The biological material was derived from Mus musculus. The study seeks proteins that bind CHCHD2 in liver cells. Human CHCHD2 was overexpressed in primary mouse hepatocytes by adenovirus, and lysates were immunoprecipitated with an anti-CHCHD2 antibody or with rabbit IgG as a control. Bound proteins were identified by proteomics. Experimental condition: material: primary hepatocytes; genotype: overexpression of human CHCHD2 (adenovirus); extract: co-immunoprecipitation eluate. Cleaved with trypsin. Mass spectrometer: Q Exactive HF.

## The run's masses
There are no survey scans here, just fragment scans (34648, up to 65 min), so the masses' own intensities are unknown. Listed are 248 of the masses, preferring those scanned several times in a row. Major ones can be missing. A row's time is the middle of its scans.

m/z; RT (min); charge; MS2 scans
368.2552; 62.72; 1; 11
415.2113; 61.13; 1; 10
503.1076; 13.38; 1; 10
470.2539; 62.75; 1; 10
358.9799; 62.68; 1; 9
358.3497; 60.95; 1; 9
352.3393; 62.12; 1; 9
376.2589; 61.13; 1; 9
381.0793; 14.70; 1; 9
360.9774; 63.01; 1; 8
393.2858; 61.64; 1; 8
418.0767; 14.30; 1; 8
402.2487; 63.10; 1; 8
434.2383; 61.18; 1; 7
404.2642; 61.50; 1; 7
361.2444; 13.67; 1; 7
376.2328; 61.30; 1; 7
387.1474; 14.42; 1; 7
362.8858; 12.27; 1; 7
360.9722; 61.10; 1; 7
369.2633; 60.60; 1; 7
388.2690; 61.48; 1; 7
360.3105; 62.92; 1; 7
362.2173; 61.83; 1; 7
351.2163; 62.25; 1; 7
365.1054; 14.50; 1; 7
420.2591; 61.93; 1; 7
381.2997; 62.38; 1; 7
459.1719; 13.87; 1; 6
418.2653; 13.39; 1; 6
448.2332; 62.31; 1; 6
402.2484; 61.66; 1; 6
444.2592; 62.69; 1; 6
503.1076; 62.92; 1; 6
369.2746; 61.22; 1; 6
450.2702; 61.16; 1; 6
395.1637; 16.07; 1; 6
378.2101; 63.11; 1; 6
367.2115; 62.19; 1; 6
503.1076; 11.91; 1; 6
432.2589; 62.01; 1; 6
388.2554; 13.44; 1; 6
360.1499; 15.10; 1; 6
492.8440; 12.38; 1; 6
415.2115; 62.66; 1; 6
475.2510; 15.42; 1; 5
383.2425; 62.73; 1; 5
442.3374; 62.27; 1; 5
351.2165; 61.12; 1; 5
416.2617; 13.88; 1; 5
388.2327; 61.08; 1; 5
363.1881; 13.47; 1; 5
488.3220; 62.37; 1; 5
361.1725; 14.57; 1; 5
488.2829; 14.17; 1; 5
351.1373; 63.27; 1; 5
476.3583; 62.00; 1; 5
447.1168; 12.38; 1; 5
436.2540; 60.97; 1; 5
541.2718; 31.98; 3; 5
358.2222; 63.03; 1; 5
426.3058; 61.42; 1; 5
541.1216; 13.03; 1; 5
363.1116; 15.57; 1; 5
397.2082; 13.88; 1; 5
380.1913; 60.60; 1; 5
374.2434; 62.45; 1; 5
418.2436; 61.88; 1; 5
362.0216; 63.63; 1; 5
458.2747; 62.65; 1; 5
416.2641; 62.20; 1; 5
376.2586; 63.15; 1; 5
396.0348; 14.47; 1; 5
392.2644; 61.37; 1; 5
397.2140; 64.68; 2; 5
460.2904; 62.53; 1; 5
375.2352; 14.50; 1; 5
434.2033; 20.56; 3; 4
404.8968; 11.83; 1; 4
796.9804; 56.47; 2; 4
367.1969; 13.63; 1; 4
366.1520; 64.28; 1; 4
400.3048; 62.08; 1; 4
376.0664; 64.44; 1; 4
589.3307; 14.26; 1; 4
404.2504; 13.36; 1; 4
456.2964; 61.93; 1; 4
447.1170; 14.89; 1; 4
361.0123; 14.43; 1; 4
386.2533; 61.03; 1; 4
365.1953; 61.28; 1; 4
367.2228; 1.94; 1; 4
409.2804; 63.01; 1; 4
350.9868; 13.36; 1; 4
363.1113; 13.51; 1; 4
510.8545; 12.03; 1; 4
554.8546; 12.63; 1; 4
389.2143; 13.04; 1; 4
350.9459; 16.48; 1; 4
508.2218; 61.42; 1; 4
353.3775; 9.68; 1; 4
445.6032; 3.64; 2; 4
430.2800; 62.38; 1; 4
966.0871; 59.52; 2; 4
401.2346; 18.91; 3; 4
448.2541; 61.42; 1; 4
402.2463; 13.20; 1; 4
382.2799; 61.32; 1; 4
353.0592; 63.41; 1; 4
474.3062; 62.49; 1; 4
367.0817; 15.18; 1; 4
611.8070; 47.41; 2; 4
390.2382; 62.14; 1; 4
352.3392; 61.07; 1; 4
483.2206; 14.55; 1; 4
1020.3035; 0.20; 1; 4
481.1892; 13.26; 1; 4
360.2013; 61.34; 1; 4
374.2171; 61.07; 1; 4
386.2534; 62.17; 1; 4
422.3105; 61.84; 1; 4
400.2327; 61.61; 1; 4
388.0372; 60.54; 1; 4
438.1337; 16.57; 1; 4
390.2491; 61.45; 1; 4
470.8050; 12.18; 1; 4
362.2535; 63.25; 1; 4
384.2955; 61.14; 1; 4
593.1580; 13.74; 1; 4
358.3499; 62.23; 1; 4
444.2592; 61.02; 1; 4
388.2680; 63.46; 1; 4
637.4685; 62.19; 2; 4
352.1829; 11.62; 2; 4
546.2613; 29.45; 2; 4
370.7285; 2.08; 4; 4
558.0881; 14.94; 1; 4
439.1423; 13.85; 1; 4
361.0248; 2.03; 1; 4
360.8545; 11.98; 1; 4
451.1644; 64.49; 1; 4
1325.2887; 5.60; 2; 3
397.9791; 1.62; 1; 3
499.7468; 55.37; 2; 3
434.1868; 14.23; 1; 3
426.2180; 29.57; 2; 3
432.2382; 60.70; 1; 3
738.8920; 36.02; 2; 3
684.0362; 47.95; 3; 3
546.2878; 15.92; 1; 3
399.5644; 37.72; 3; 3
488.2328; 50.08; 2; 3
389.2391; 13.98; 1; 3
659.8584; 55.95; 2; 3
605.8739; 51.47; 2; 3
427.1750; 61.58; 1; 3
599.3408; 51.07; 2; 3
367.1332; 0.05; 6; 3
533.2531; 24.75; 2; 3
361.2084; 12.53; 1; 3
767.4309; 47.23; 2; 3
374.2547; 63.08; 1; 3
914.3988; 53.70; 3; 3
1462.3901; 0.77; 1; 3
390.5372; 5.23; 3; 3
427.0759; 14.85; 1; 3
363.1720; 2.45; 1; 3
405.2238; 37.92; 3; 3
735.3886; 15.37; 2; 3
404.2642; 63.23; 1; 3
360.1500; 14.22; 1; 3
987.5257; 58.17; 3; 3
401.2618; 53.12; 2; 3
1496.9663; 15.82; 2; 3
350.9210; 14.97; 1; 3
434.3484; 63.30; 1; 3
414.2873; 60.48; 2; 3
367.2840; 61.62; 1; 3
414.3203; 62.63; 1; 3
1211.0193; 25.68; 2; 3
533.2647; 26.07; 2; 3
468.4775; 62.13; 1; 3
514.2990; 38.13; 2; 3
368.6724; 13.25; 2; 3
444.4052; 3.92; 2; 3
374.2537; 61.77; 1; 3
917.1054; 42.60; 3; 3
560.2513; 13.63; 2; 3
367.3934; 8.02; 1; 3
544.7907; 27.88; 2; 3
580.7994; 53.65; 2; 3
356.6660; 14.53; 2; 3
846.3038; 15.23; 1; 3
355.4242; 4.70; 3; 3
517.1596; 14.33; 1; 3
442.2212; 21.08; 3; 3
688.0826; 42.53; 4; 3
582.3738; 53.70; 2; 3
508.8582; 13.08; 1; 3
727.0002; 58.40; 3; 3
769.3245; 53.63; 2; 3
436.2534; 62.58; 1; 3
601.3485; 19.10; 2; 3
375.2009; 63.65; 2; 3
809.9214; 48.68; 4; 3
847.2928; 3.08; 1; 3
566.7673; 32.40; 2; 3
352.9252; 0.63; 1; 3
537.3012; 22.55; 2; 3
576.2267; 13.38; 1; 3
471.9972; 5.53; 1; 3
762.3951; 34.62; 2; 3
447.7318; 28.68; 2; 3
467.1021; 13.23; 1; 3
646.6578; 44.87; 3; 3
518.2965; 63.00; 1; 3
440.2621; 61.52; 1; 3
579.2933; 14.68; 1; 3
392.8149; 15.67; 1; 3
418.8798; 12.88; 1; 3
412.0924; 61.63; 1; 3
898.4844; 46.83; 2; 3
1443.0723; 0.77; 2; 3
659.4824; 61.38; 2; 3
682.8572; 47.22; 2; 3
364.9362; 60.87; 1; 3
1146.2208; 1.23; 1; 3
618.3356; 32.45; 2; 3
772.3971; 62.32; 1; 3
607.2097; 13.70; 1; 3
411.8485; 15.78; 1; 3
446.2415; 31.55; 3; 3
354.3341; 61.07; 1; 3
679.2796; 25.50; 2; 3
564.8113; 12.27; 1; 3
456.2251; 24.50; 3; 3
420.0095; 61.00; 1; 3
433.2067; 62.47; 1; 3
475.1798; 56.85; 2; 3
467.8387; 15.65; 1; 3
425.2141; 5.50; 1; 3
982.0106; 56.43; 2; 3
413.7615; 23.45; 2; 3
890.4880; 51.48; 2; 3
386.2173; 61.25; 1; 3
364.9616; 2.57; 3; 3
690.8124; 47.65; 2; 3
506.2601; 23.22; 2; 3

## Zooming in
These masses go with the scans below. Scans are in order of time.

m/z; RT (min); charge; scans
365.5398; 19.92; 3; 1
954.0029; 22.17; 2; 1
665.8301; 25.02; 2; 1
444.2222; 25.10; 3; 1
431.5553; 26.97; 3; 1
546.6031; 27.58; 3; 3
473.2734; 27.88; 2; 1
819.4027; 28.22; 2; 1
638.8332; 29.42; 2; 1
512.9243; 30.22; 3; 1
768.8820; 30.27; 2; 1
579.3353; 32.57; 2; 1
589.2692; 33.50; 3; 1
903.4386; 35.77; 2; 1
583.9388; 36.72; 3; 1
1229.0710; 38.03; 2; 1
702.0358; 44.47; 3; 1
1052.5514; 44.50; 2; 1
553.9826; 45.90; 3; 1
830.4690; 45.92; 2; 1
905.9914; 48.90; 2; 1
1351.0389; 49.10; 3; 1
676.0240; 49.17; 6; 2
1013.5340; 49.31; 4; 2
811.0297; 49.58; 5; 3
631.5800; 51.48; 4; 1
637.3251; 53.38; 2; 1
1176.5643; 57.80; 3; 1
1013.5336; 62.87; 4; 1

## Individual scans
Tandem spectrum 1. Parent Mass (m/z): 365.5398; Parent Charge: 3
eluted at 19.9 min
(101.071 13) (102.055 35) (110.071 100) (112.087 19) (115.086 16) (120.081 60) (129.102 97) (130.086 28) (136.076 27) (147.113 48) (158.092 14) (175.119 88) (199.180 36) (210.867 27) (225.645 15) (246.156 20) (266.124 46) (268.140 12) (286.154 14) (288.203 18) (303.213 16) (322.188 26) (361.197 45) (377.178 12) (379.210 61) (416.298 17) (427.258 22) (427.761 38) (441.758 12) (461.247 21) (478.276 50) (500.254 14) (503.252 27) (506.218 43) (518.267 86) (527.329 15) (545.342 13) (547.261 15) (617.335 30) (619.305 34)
What each peak is: [(101.071, "imm. Q"), (110.071, "imm. H"), (112.087, "imm. R-17"), (158.092, "y1-17"), (175.119, "y1"), (246.156, "y2"), (266.124, "b2"), (361.197, "b7(2+)"), (379.210, "b3"), (461.247, "y4"), (478.276, "b4"), (500.254, "y5-18"), (518.267, "y5"), (617.335, "y6")]
Sequence: HQLVVGSQAR
Reliability: 99%

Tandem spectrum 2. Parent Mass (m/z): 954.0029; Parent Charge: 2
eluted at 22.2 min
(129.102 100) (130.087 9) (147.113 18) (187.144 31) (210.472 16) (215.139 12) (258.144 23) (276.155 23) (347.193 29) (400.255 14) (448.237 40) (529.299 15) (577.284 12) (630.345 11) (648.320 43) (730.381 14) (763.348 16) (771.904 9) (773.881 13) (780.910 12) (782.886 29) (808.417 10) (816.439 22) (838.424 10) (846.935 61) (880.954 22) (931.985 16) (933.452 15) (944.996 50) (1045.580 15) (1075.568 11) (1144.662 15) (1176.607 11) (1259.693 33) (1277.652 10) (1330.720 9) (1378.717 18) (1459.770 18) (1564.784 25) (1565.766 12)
What each peak is: [(129.102, "y1-18"), (130.087, "y1-17"), (147.113, "y1"), (187.144, "a2"), (215.139, "b2"), (258.144, "y2-18"), (276.155, "y2"), (347.193, "y3"), (400.255, "b4"), (448.237, "y4"), (529.299, "b5"), (577.284, "y5"), (630.345, "b6"), (648.320, "y6"), (730.381, "b14(2+)"), (763.348, "y7"), (771.904, "b15-18(2+)"), (773.881, "y15-18(2+)"), (780.910, "b15(2+)"), (782.886, "y15(2+)"), (816.439, "b16(2+)"), (838.424, "y16-17(2+)"), (846.935, "y16(2+)"), (880.954, "b17(2+)"), (933.452, "y9"), (944.996, "prec-18(2+)"), (1045.580, "b10"), (1075.568, "y10"), (1144.662, "b11"), (1176.607, "y11"), (1259.693, "b12"), (1277.652, "y12"), (1330.720, "b13"), (1378.717, "y13"), (1459.770, "b14"), (1564.784, "y15")]
Sequence: TLKGETTTK[Methyl]AVDAETAEK
Reliability: 90%

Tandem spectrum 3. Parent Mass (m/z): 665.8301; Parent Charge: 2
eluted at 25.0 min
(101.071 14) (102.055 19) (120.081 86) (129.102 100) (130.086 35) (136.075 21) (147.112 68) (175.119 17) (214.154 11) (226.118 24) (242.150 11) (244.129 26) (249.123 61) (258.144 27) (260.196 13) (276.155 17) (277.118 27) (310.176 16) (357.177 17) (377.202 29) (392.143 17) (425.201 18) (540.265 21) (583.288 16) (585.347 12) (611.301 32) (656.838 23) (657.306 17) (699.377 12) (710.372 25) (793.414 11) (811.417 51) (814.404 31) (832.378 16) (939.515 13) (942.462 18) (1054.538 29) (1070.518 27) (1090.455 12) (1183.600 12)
What each peak is: [(102.055, "imm. E"), (120.081, "imm. F"), (129.102, "y1-18"), (130.086, "y1-17"), (136.075, "imm. Y"), (147.112, "y1"), (244.129, "internal-DK"), (249.123, "a2"), (258.144, "y2-18"), (276.155, "y2"), (277.118, "b2"), (377.202, "y3"), (392.143, "b3"), (540.265, "y4"), (583.288, "y10-18(2+)"), (611.301, "y5"), (710.372, "y6"), (793.414, "y7-18"), (811.417, "y7"), (939.515, "y8"), (1054.538, "y9")]
Sequence: FEDKTVAYTEK
Reliability: 99%

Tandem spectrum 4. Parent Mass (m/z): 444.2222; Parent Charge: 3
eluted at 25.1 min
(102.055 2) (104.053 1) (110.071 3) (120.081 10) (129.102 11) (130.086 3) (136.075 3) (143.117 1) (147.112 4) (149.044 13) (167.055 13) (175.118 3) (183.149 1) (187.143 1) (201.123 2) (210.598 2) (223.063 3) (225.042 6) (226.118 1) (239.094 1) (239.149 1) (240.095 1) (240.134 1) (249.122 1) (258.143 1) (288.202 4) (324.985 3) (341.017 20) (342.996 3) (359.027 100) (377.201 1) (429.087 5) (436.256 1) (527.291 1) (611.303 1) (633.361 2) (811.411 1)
Same neutral mass as scan 3, at another charge and at about the same time. The peaks in common include scan 3's y1, y3, y5 and y7.
What each peak is: [(102.055, "imm. E"), (120.081, "imm. F"), (129.102, "y1-18"), (130.086, "y1-17"), (136.075, "imm. Y"), (147.112, "y1"), (249.122, "a2"), (258.143, "y2-18"), (377.201, "y3"), (611.303, "y5"), (811.411, "y7")]
Sequence: FEDKTVAYTEK
Reliability: 90%

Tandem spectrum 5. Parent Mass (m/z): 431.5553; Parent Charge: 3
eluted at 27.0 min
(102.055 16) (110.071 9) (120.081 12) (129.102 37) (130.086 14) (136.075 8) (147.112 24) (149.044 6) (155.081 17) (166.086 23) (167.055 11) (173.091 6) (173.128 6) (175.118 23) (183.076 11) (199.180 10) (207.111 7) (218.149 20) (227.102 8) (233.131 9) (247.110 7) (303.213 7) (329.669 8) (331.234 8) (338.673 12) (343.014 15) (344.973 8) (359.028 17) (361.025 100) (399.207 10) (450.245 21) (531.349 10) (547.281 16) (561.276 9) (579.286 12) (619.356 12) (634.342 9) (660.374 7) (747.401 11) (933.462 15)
What each peak is: [(102.055, "imm. E"), (175.118, "y1"), (247.110, "b2"), (303.213, "y2"), (399.207, "b4-18"), (547.281, "y4"), (660.374, "y5"), (747.401, "y6"), (933.462, "y8")]
Sequence: VM[Oxidation]IGESIDEKR
Reliability: 99%

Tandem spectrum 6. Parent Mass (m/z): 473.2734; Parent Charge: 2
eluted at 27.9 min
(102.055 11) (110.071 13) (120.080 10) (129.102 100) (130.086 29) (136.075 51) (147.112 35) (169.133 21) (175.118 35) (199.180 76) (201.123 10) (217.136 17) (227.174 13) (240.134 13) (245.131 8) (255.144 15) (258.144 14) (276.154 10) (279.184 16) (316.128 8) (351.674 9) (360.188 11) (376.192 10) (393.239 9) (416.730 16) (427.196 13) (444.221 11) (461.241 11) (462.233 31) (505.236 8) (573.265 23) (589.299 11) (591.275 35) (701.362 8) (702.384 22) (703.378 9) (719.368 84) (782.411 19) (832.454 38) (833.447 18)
What each peak is: [(102.055, "imm. E"), (129.102, "y1-18"), (130.086, "y1-17"), (147.112, "y1"), (199.180, "a2"), (227.174, "b2"), (258.144, "y2-18"), (276.154, "y2"), (316.128, "internal-EW"), (351.674, "y5-17(2+)"), (360.188, "y5(2+)"), (416.730, "y6(2+)"), (444.221, "y3-18"), (462.233, "y3"), (573.265, "y4-18"), (591.275, "y4"), (701.362, "y5-18"), (719.368, "y5"), (782.411, "b6-17"), (832.454, "y6")]
Sequence: LLKEWEK
Reliability: 99%

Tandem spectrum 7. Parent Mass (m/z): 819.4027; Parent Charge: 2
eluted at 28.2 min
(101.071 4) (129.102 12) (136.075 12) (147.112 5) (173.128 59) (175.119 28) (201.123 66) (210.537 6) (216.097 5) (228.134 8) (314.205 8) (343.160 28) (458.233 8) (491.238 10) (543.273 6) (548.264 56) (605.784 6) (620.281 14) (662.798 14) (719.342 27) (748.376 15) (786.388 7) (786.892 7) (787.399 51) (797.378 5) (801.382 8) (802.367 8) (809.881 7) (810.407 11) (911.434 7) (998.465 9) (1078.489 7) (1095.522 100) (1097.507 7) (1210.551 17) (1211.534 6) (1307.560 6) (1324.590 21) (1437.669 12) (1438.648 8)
What each peak is: [(136.075, "imm. Y"), (173.128, "a2"), (175.119, "y1"), (201.123, "b2"), (228.134, "internal-IN"), (314.205, "b3"), (343.160, "internal-IND"), (491.238, "y4"), (543.273, "b5"), (548.264, "y9(2+)"), (620.281, "y5"), (662.798, "y11(2+)"), (719.342, "y12(2+)"), (748.376, "y6"), (911.434, "y7"), (998.465, "y8"), (1078.489, "y9-17"), (1095.522, "y9"), (1210.551, "y10"), (1307.560, "y11-17"), (1324.590, "y11"), (1437.669, "y12")]
Sequence: TVINDPSYKENAMR
Reliability: 99%

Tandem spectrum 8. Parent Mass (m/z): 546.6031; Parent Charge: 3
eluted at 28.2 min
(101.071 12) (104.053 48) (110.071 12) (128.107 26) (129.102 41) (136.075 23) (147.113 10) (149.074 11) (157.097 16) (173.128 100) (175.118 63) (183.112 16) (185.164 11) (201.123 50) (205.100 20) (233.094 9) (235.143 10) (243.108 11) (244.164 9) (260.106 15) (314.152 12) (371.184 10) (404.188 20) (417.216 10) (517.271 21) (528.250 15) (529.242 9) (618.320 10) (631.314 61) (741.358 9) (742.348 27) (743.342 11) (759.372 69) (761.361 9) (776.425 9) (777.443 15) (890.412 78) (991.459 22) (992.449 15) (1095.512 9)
The same neutral mass as scan 7, at another charge and at about the same time. Recurring here: that scan's b2, y1 and y9.
What each peak is: [(104.053, "imm. M"), (136.075, "imm. Y"), (173.128, "a2"), (175.118, "y1"), (183.112, "b2-18"), (201.123, "b2"), (631.314, "b11(2+)"), (890.412, "b8"), (1095.512, "y9")]
Sequence: TVINDPSYKENAMR
Reliability: 90%
Probable co-eluting peptide: VTMQNLNDR (2+), giving y3 404.188, y4 517.271, y6 759.372, y8 991.459

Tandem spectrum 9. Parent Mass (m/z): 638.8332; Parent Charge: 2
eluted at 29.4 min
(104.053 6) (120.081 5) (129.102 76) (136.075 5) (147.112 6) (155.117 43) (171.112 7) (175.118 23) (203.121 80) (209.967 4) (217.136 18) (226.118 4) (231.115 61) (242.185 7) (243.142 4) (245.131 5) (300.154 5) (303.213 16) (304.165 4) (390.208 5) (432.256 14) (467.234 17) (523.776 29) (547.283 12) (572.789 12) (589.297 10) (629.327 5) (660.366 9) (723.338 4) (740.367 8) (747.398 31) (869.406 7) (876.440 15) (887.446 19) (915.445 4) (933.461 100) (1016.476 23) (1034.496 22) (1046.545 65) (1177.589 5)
Against scan 5, this peptide measures about 15.99 Da lighter. The peaks in common include that scan's y1, y2, y4, y5, y6 and y8. Moved by the same mass: that scan's b2 to 231.115.
What each peak is: [(104.053, "imm. M"), (171.112, "internal-IG"), (175.118, "y1"), (203.121, "a2"), (217.136, "internal-MI-28"), (231.115, "b2"), (245.131, "internal-MI"), (300.154, "internal-IGE"), (303.213, "y2"), (432.256, "y3"), (467.234, "y8(2+)"), (523.776, "y9(2+)"), (547.283, "y4"), (589.297, "y10(2+)"), (660.366, "y5"), (747.398, "y6"), (876.440, "y7"), (915.445, "y8-18"), (933.461, "y8"), (1046.545, "y9"), (1177.589, "y10")]
Sequence: VMIGESIDEKR
Reliability: 99%

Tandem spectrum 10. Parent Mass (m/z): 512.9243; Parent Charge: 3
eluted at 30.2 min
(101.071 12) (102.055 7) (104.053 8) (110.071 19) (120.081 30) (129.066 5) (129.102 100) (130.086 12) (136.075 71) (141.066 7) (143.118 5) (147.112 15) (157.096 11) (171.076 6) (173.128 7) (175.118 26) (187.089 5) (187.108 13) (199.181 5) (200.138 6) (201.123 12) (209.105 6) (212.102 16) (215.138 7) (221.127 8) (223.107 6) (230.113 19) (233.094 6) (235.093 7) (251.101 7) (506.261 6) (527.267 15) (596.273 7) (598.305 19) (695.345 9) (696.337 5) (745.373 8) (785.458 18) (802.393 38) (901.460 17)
What each peak is: [(101.071, "imm. Q"), (110.071, "imm. H"), (120.081, "imm. F"), (129.066, "internal-AG"), (129.102, "a2"), (136.075, "imm. Y"), (157.096, "b2"), (175.118, "y1"), (212.102, "internal-TQ-18"), (223.107, "internal-YS-28"), (230.113, "internal-TQ"), (251.101, "internal-YS"), (506.261, "y10-18(2+)"), (527.267, "y5"), (598.305, "y6"), (745.373, "y7"), (802.393, "y8"), (901.460, "y9")]
Sequence: GVYSTQVGFAGGHTR
Reliability: 99%

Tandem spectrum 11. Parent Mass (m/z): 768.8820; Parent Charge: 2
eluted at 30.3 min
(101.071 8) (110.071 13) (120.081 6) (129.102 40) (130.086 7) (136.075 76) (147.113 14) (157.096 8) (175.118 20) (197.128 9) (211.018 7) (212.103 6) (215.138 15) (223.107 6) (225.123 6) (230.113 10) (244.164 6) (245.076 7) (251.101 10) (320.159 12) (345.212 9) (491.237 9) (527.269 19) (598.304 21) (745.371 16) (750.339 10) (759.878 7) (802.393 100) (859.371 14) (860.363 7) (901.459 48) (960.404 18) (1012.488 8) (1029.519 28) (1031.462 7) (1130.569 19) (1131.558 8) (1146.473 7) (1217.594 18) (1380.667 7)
The same neutral mass as scan 10, at another charge and at about the same time. The peaks in common include scan 10's b2, y1, y5, y6, y7, y8 and y9.
What each peak is: [(101.071, "imm. Q"), (110.071, "imm. H"), (120.081, "imm. F"), (129.102, "a2"), (136.075, "imm. Y"), (157.096, "b2"), (175.118, "y1"), (212.103, "internal-TQ-18"), (223.107, "internal-YS-28"), (230.113, "internal-TQ"), (251.101, "internal-YS"), (320.159, "b3"), (527.269, "y5"), (598.304, "y6"), (745.371, "y7"), (759.878, "prec-18(2+)"), (802.393, "y8"), (901.459, "y9"), (1012.488, "y10-17"), (1029.519, "y10"), (1130.569, "y11"), (1217.594, "y12"), (1380.667, "y13")]
Sequence: GVYSTQVGFAGGHTR
Reliability: 99%

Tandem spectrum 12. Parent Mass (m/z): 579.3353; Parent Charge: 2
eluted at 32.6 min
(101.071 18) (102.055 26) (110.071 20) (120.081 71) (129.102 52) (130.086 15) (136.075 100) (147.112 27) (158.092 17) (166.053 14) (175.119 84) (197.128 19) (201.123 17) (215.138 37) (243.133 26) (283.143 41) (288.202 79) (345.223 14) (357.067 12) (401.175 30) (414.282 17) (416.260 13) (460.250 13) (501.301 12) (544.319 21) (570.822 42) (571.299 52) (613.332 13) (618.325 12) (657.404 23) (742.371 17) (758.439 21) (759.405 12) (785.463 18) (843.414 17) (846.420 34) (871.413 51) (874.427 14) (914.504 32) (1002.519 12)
What each peak is: [(101.071, "imm. Q"), (158.092, "y1-17"), (175.119, "y1"), (288.202, "y2"), (345.223, "y3"), (416.260, "y4"), (544.319, "y5"), (570.822, "prec-17(2+)"), (657.404, "y6")]
Sequence: NTTIALQAGLR
Reliability: 80%
Other possibilities: none of these (prob. 20%)
Probable co-eluting peptide: REDLVEEIR (2+), giving b3 401.175, b5 613.332, b6 742.371, y6 758.439, b7 871.413

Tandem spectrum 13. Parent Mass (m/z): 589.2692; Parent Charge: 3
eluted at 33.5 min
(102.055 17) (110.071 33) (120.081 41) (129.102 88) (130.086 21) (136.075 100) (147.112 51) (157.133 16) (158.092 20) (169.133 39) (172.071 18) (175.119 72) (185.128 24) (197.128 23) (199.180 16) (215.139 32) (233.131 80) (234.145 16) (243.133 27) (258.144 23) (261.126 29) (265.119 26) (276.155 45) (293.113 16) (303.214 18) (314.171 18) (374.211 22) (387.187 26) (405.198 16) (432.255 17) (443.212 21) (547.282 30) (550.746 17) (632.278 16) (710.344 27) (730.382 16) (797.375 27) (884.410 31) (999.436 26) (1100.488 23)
What each peak is: [(102.055, "imm. E"), (136.075, "imm. Y"), (158.092, "y1-17"), (175.119, "y1"), (197.128, "b2-64"), (215.139, "internal-LE-28"), (233.131, "a2"), (243.133, "internal-LE"), (258.144, "internal-EK"), (261.126, "b2"), (265.119, "internal-YT"), (293.113, "internal-EY"), (303.214, "y2"), (374.211, "b3"), (432.255, "y3"), (547.282, "y4"), (550.746, "y9(2+)"), (632.278, "y10(2+)"), (710.344, "y5"), (797.375, "y6"), (884.410, "y7"), (999.436, "y8"), (1100.488, "y9")]
Sequence: M[Oxidation]LLEYTDSSYDEKR
Reliability: 99%

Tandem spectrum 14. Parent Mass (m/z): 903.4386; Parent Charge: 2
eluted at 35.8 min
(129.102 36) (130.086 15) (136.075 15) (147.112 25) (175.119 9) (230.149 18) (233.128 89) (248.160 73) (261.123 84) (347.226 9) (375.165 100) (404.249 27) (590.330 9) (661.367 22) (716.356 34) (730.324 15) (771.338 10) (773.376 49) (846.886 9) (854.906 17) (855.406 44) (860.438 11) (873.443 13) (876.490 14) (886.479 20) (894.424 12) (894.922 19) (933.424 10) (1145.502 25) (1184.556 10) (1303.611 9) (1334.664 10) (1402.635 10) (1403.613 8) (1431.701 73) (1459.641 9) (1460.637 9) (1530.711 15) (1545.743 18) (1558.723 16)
What each peak is: [(129.102, "y1-18"), (130.086, "y1-17"), (136.075, "imm. Y"), (147.112, "y1"), (230.149, "y2-18"), (233.128, "a2"), (248.160, "y2"), (261.123, "b2"), (347.226, "y3"), (375.165, "b3"), (404.249, "y4"), (590.330, "y5"), (661.367, "y6"), (716.356, "y13(2+)"), (730.324, "b13(2+)"), (771.338, "b14-17(2+)"), (773.376, "y14(2+)"), (854.906, "y15(2+)"), (873.443, "y8"), (894.424, "prec-18(2+)"), (894.922, "prec-17(2+)"), (933.424, "b8"), (1145.502, "b10"), (1431.701, "y13"), (1459.641, "b13"), (1460.637, "b13 iso1"), (1545.743, "y14")]
Sequence: PYNPSMSRPDAWGVTK
Reliability: 99%

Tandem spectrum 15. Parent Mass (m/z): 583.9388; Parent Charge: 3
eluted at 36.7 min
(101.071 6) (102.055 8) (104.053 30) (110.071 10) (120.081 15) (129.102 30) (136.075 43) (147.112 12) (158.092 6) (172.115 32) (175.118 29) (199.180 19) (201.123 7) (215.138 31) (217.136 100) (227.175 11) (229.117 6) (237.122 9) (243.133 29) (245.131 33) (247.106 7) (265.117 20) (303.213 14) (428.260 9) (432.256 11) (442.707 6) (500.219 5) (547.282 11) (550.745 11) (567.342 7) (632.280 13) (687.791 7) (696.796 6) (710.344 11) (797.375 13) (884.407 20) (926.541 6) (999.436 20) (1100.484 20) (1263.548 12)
Relative to scan 13, this peptide measures about 15.99 Da lighter. Shared peaks include that scan's y4, y5, y6, y7, y8, y9, y9(2+) and y10(2+). Moved by the same mass: that scan's b2 to 245.131.
What each peak is: [(102.055, "imm. E"), (104.053, "imm. M"), (136.075, "imm. Y"), (158.092, "y1-17"), (175.118, "y1"), (199.180, "internal-LL-28"), (215.138, "internal-LE-28"), (217.136, "a2"), (227.175, "internal-LL"), (237.122, "internal-YT-28"), (243.133, "internal-LE"), (245.131, "b2"), (247.106, "internal-YT-18"), (265.117, "internal-YT"), (303.213, "y2"), (432.256, "y3"), (442.707, "y7(2+)"), (500.219, "y8(2+)"), (547.282, "y4"), (550.745, "y9(2+)"), (632.280, "y10(2+)"), (687.791, "y11-18(2+)"), (696.796, "y11(2+)"), (710.344, "y5"), (797.375, "y6"), (884.407, "y7"), (999.436, "y8"), (1100.484, "y9"), (1263.548, "y10")]
Sequence: MLLEYTDSSYDEKR
Reliability: 99%

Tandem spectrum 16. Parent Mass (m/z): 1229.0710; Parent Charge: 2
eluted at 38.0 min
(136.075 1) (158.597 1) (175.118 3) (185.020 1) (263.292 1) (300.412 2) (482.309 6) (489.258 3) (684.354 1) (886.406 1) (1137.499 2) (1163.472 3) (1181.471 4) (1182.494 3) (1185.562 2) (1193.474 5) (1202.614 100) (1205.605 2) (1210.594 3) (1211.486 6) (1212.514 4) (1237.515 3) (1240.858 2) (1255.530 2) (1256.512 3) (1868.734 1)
What each peak is: none
Sequence: none found

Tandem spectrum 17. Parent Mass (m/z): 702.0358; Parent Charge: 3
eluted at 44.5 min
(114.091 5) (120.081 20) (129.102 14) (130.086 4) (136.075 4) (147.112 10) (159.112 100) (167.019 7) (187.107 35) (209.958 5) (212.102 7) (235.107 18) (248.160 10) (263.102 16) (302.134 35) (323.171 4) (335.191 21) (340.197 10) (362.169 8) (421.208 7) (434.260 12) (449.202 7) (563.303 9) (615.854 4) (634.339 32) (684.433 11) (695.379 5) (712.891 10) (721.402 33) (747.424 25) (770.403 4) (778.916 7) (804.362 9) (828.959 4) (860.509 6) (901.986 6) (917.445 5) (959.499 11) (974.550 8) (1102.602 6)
What each peak is: [(120.081, "imm. F"), (129.102, "y1-18"), (130.086, "y1-17"), (147.112, "y1"), (159.112, "a2"), (187.107, "b2"), (212.102, "internal-PN"), (235.107, "internal-DF-28"), (248.160, "y2"), (263.102, "internal-DF"), (302.134, "b3"), (335.191, "y3"), (340.197, "internal-PNK"), (362.169, "internal-VDF"), (421.208, "a4"), (434.260, "y4"), (449.202, "b4"), (563.303, "y5"), (615.854, "y11(2+)"), (634.339, "y6"), (695.379, "internal-PNKQNL"), (712.891, "y13-17(2+)"), (721.402, "y13(2+)"), (747.424, "y7"), (770.403, "y14-17(2+)"), (778.916, "y14(2+)"), (860.509, "y8"), (901.986, "y16(2+)"), (959.499, "y17(2+)"), (974.550, "y9"), (1102.602, "y10")]
Sequence: SVDFVDPNKQNLIAEVSTK
Reliability: 99%

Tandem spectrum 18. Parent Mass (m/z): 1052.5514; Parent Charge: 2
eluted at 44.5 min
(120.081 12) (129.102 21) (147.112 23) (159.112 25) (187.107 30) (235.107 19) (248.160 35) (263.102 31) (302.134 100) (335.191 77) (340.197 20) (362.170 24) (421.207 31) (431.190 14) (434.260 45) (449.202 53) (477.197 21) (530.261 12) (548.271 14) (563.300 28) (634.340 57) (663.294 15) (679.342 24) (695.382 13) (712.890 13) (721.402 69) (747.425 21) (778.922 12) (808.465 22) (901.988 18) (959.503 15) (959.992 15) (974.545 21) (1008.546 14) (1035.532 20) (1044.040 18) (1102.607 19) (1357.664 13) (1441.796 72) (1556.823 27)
Same neutral mass as scan 17, in a different charge state and at about the same time. Shared peaks include that scan's y6, y7, y9, y10, y13(2+), y14(2+), y16(2+) and y17(2+).
What each peak is: [(120.081, "imm. F"), (129.102, "y1-18"), (147.112, "y1"), (159.112, "a2"), (187.107, "b2"), (235.107, "internal-DF-28"), (248.160, "y2"), (263.102, "internal-DF"), (302.134, "b3"), (335.191, "y3"), (340.197, "internal-PNK"), (362.170, "internal-VDF"), (421.207, "a4"), (431.190, "b4-18"), (434.260, "y4"), (449.202, "b4"), (477.197, "internal-DFVD"), (530.261, "b5-18"), (548.271, "b5"), (563.300, "y5"), (634.340, "y6"), (663.294, "b6"), (679.342, "b12(2+)"), (695.382, "internal-PNKQNL"), (712.890, "y13-17(2+)"), (721.402, "y13(2+)"), (747.425, "y7"), (778.922, "y14(2+)"), (901.988, "y16(2+)"), (959.503, "y17(2+)"), (974.545, "y9"), (1044.040, "prec-17(2+)"), (1102.607, "y10"), (1357.664, "b12"), (1441.796, "y13"), (1556.823, "y14")]
Sequence: SVDFVDPNKQNLIAEVSTK
Reliability: 99%

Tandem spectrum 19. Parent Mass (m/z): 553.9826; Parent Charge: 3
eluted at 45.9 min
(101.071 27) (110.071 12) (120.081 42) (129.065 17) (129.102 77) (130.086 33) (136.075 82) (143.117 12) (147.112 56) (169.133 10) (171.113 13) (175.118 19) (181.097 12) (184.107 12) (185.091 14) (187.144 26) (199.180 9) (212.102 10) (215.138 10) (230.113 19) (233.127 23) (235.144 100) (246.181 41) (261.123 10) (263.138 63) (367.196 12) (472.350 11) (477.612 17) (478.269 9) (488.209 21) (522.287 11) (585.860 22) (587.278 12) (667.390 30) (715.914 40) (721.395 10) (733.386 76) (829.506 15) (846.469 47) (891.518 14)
What each peak is: [(101.071, "a2"), (129.065, "b2"), (129.102, "y1-18"), (130.086, "y1-17"), (136.075, "imm. Y"), (147.112, "y1"), (212.102, "b3-18"), (230.113, "b3"), (246.181, "y2"), (472.350, "y4"), (477.612, "y13(3+)"), (585.860, "y11(2+)"), (667.390, "y12(2+)"), (715.914, "y13(2+)"), (829.506, "y7")]
Sequence: GATPYGGVKLEDLIVK
Reliability: 99%

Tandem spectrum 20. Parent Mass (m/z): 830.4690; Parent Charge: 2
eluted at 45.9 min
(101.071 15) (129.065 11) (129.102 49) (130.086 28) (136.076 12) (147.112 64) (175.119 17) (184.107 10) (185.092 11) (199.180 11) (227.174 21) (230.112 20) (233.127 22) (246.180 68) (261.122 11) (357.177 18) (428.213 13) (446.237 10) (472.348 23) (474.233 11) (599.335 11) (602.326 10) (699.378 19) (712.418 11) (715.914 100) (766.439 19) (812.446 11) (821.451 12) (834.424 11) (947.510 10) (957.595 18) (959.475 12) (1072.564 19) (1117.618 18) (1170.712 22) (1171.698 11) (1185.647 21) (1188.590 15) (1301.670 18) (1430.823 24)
The same neutral mass as scan 19, in a different charge state and at about the same time. Shared peaks include scan 19's b2, b3, y1, y2, y4 and y13(2+).
What each peak is: [(101.071, "a2"), (129.065, "b2"), (129.102, "y1-18"), (130.086, "y1-17"), (136.076, "imm. Y"), (147.112, "y1"), (199.180, "internal-LI-28"), (227.174, "internal-LI"), (230.112, "b3"), (233.127, "internal-PY-28"), (246.180, "y2"), (261.122, "internal-PY"), (472.348, "y4"), (474.233, "internal-PYGGV"), (602.326, "internal-PYGGVK"), (715.914, "y13(2+)"), (766.439, "y14(2+)"), (957.595, "y8"), (1170.712, "y11"), (1188.590, "b12"), (1301.670, "b13"), (1430.823, "y13")]
Sequence: GATPYGGVKLEDLIVK
Reliability: 99%

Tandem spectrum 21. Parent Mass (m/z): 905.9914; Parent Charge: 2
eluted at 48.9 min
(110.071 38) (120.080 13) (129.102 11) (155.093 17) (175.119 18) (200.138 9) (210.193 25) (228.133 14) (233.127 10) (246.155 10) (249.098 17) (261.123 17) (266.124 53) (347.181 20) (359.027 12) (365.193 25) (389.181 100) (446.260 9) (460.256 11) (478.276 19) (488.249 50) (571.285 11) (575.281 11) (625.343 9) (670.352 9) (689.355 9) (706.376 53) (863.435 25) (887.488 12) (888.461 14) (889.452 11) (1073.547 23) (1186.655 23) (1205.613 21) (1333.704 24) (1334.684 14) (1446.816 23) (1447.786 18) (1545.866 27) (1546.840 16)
What each peak is: [(110.071, "imm. H"), (120.080, "imm. F"), (175.119, "y1"), (200.138, "internal-QV-28"), (228.133, "internal-QV"), (246.155, "y2"), (249.098, "b2-17"), (266.124, "b2"), (347.181, "b3-18"), (365.193, "b3"), (478.276, "b4"), (625.343, "b5"), (689.355, "b12-18(2+)"), (887.488, "y8"), (1073.547, "y10"), (1186.655, "y11"), (1333.704, "y12"), (1545.866, "y14")]
Sequence: HQVLFIADEIQTGLAR
Reliability: 99%

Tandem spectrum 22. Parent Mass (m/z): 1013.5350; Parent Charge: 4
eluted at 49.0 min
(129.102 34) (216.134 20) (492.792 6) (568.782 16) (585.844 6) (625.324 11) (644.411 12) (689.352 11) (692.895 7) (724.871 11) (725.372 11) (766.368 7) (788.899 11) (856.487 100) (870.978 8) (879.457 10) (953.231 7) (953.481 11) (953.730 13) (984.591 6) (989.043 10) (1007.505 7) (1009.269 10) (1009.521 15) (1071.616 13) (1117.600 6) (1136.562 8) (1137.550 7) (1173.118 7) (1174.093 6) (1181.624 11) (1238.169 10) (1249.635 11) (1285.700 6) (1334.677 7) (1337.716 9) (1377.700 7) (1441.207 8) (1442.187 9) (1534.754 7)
What each peak is: none
Sequence: no peptide assigned

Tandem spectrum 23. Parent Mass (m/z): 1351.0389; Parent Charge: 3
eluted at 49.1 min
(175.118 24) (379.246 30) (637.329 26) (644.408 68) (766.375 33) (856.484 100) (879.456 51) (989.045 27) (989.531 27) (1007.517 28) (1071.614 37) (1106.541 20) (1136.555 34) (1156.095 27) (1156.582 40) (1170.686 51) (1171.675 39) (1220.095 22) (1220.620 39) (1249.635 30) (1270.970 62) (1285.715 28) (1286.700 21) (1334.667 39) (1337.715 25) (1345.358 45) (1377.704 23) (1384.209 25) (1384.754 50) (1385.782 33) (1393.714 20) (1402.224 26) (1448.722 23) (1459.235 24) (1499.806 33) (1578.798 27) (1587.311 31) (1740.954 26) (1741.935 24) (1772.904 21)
What each peak is: none
Sequence: no reliable match

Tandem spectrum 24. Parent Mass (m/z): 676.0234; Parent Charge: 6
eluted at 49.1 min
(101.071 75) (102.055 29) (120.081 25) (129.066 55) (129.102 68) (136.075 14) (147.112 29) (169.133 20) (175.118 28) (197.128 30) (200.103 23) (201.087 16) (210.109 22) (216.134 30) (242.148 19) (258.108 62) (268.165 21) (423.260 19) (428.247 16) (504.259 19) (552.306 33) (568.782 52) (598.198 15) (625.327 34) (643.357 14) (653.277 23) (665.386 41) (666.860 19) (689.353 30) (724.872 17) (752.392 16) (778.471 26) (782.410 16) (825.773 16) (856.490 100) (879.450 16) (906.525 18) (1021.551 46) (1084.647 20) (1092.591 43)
What each peak is: none
Sequence: no confident match

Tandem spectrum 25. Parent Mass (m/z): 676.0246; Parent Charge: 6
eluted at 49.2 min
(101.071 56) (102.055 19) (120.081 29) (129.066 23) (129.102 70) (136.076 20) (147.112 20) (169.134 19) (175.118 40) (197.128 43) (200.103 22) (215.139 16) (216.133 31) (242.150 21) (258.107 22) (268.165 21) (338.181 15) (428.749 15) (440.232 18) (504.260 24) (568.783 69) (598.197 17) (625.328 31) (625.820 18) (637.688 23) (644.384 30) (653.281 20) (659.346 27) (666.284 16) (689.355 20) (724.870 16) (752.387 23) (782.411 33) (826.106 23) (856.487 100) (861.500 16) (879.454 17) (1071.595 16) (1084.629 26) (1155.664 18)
What each peak is: none
Sequence: not identified

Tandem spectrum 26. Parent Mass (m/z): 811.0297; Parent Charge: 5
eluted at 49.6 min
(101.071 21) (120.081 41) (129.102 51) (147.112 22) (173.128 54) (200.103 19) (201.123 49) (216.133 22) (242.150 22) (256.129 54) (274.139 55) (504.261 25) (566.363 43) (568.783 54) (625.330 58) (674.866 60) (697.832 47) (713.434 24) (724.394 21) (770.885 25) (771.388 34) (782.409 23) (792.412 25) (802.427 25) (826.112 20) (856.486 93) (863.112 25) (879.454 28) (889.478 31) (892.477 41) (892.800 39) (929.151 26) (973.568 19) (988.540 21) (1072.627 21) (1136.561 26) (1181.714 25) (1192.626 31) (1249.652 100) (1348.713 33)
What each peak is: none
Sequence: not identified

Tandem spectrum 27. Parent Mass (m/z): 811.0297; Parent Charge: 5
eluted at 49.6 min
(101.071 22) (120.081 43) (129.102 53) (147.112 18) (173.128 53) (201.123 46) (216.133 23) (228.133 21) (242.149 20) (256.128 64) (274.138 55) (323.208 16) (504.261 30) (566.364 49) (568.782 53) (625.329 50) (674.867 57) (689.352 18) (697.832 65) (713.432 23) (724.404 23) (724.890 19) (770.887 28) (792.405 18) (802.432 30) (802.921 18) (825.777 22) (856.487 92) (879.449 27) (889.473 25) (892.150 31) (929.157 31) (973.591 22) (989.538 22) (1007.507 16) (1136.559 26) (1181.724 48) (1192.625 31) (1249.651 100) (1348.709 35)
What each peak is: none
Sequence: no reliable match

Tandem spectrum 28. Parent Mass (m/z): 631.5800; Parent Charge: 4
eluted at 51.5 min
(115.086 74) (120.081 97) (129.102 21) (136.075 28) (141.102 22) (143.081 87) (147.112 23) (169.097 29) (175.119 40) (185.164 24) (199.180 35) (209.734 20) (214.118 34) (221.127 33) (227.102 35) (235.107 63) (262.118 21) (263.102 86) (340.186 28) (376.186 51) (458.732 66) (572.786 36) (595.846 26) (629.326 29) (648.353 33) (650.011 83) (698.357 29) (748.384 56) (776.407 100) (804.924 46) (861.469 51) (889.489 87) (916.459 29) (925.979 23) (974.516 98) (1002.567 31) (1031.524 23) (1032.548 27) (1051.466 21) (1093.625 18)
What each peak is: [(115.086, "a2"), (120.081, "imm. F"), (143.081, "b2"), (175.119, "y1"), (214.118, "b3"), (227.102, "internal-PE"), (262.118, "internal-FN"), (340.186, "internal-PEL"), (458.732, "y8(2+)"), (572.786, "y10(2+)"), (629.326, "y11(2+)"), (650.011, "y17(3+)"), (748.384, "y13(2+)"), (804.924, "y14(2+)"), (861.469, "y15(2+)"), (916.459, "y8"), (925.979, "y16(2+)"), (974.516, "y17(2+)"), (1031.524, "y18(2+)")]
Sequence: AAATFNPELITHILDGSPENTRR
Reliability: 99%

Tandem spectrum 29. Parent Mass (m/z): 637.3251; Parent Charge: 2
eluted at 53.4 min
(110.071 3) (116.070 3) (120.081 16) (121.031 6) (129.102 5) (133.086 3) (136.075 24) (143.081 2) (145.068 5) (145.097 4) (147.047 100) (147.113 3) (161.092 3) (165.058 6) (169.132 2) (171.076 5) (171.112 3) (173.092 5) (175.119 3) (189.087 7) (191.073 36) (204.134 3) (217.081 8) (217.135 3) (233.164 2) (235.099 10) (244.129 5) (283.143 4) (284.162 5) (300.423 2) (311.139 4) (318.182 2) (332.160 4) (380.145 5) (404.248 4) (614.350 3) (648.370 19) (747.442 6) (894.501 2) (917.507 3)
What each peak is: [(120.081, "imm. F"), (129.102, "y1-18"), (136.075, "imm. Y"), (147.113, "y1"), (189.087, "a2"), (204.134, "y2"), (217.081, "b2"), (332.160, "internal-PFS"), (380.145, "b3"), (404.248, "y4"), (648.370, "y6"), (747.442, "y7"), (894.501, "y8")]
Sequence: TDYFVPFSLGK
Reliability: 99%

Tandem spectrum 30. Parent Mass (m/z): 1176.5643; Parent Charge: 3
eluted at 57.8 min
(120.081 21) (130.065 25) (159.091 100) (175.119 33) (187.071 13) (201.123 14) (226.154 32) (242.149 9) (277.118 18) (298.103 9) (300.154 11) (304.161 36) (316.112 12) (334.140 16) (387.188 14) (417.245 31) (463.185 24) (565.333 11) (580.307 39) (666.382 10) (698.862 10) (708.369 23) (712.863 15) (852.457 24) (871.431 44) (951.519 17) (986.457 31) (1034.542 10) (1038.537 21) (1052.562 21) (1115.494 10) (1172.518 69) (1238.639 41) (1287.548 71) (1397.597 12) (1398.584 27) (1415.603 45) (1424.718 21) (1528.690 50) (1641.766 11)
What each peak is: [(120.081, "imm. F"), (159.091, "imm. W"), (175.119, "y1"), (187.071, "internal-GE"), (201.123, "b2"), (226.154, "internal-PK"), (242.149, "internal-LQ"), (277.118, "internal-FE"), (298.103, "internal-EGE-18"), (300.154, "internal-GEI"), (304.161, "y2"), (316.112, "internal-EGE"), (334.140, "internal-FEG"), (387.188, "b4"), (417.245, "y3"), (565.333, "internal-PKPEI"), (580.307, "y4"), (666.382, "internal-PKPEIT"), (708.369, "y5"), (712.863, "b12(2+)"), (871.431, "y6"), (951.519, "b9"), (986.457, "y7"), (1034.542, "b10-18"), (1052.562, "b10"), (1115.494, "y8"), (1172.518, "y9"), (1238.639, "b11"), (1287.548, "y10"), (1397.597, "y11-18"), (1398.584, "y11-17"), (1415.603, "y11"), (1424.718, "b12"), (1528.690, "y12"), (1641.766, "y13")]
Sequence: VTGEPKPEITWWFEGEILQDGEDYQYIER
Reliability: 99%

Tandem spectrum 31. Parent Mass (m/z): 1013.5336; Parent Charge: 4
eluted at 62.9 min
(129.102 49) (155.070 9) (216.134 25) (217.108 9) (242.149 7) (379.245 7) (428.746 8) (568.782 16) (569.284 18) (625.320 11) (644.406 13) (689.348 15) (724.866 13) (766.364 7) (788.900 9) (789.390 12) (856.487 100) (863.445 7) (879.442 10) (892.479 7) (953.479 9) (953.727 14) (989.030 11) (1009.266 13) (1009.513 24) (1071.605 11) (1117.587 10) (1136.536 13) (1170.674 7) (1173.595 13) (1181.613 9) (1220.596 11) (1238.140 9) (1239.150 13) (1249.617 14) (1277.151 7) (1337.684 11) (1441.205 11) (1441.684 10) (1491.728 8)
What each peak is: none
Sequence: no peptide assigned

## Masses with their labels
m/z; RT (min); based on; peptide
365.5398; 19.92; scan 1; HQLVVGSQAR
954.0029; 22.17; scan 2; TLKGETTTK[Methyl]AVDAETAEK
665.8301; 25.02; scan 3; FEDKTVAYTEK
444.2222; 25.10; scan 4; FEDKTVAYTEK
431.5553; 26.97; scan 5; VM[Oxidation]IGESIDEKR
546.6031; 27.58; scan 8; TVINDPSYKENAMR
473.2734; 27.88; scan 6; LLKEWEK
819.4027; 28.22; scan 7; TVINDPSYKENAMR
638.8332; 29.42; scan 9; VMIGESIDEKR
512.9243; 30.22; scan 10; GVYSTQVGFAGGHTR
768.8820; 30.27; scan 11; GVYSTQVGFAGGHTR
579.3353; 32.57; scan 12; NTTIALQAGLR (uncertain)
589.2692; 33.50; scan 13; M[Oxidation]LLEYTDSSYDEKR
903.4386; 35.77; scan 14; PYNPSMSRPDAWGVTK
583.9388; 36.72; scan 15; MLLEYTDSSYDEKR
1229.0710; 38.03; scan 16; unknown
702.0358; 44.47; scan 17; SVDFVDPNKQNLIAEVSTK
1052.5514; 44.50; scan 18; SVDFVDPNKQNLIAEVSTK
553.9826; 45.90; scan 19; GATPYGGVKLEDLIVK
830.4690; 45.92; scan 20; GATPYGGVKLEDLIVK
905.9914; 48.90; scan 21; HQVLFIADEIQTGLAR
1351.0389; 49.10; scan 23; unknown
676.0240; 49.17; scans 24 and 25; unknown
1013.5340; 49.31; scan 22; unknown
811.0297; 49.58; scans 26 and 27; unknown
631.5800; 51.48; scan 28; AAATFNPELITHILDGSPENTRR
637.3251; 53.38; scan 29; TDYFVPFSLGK
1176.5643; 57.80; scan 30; VTGEPKPEITWWFEGEILQDGEDYQYIER
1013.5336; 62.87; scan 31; unknown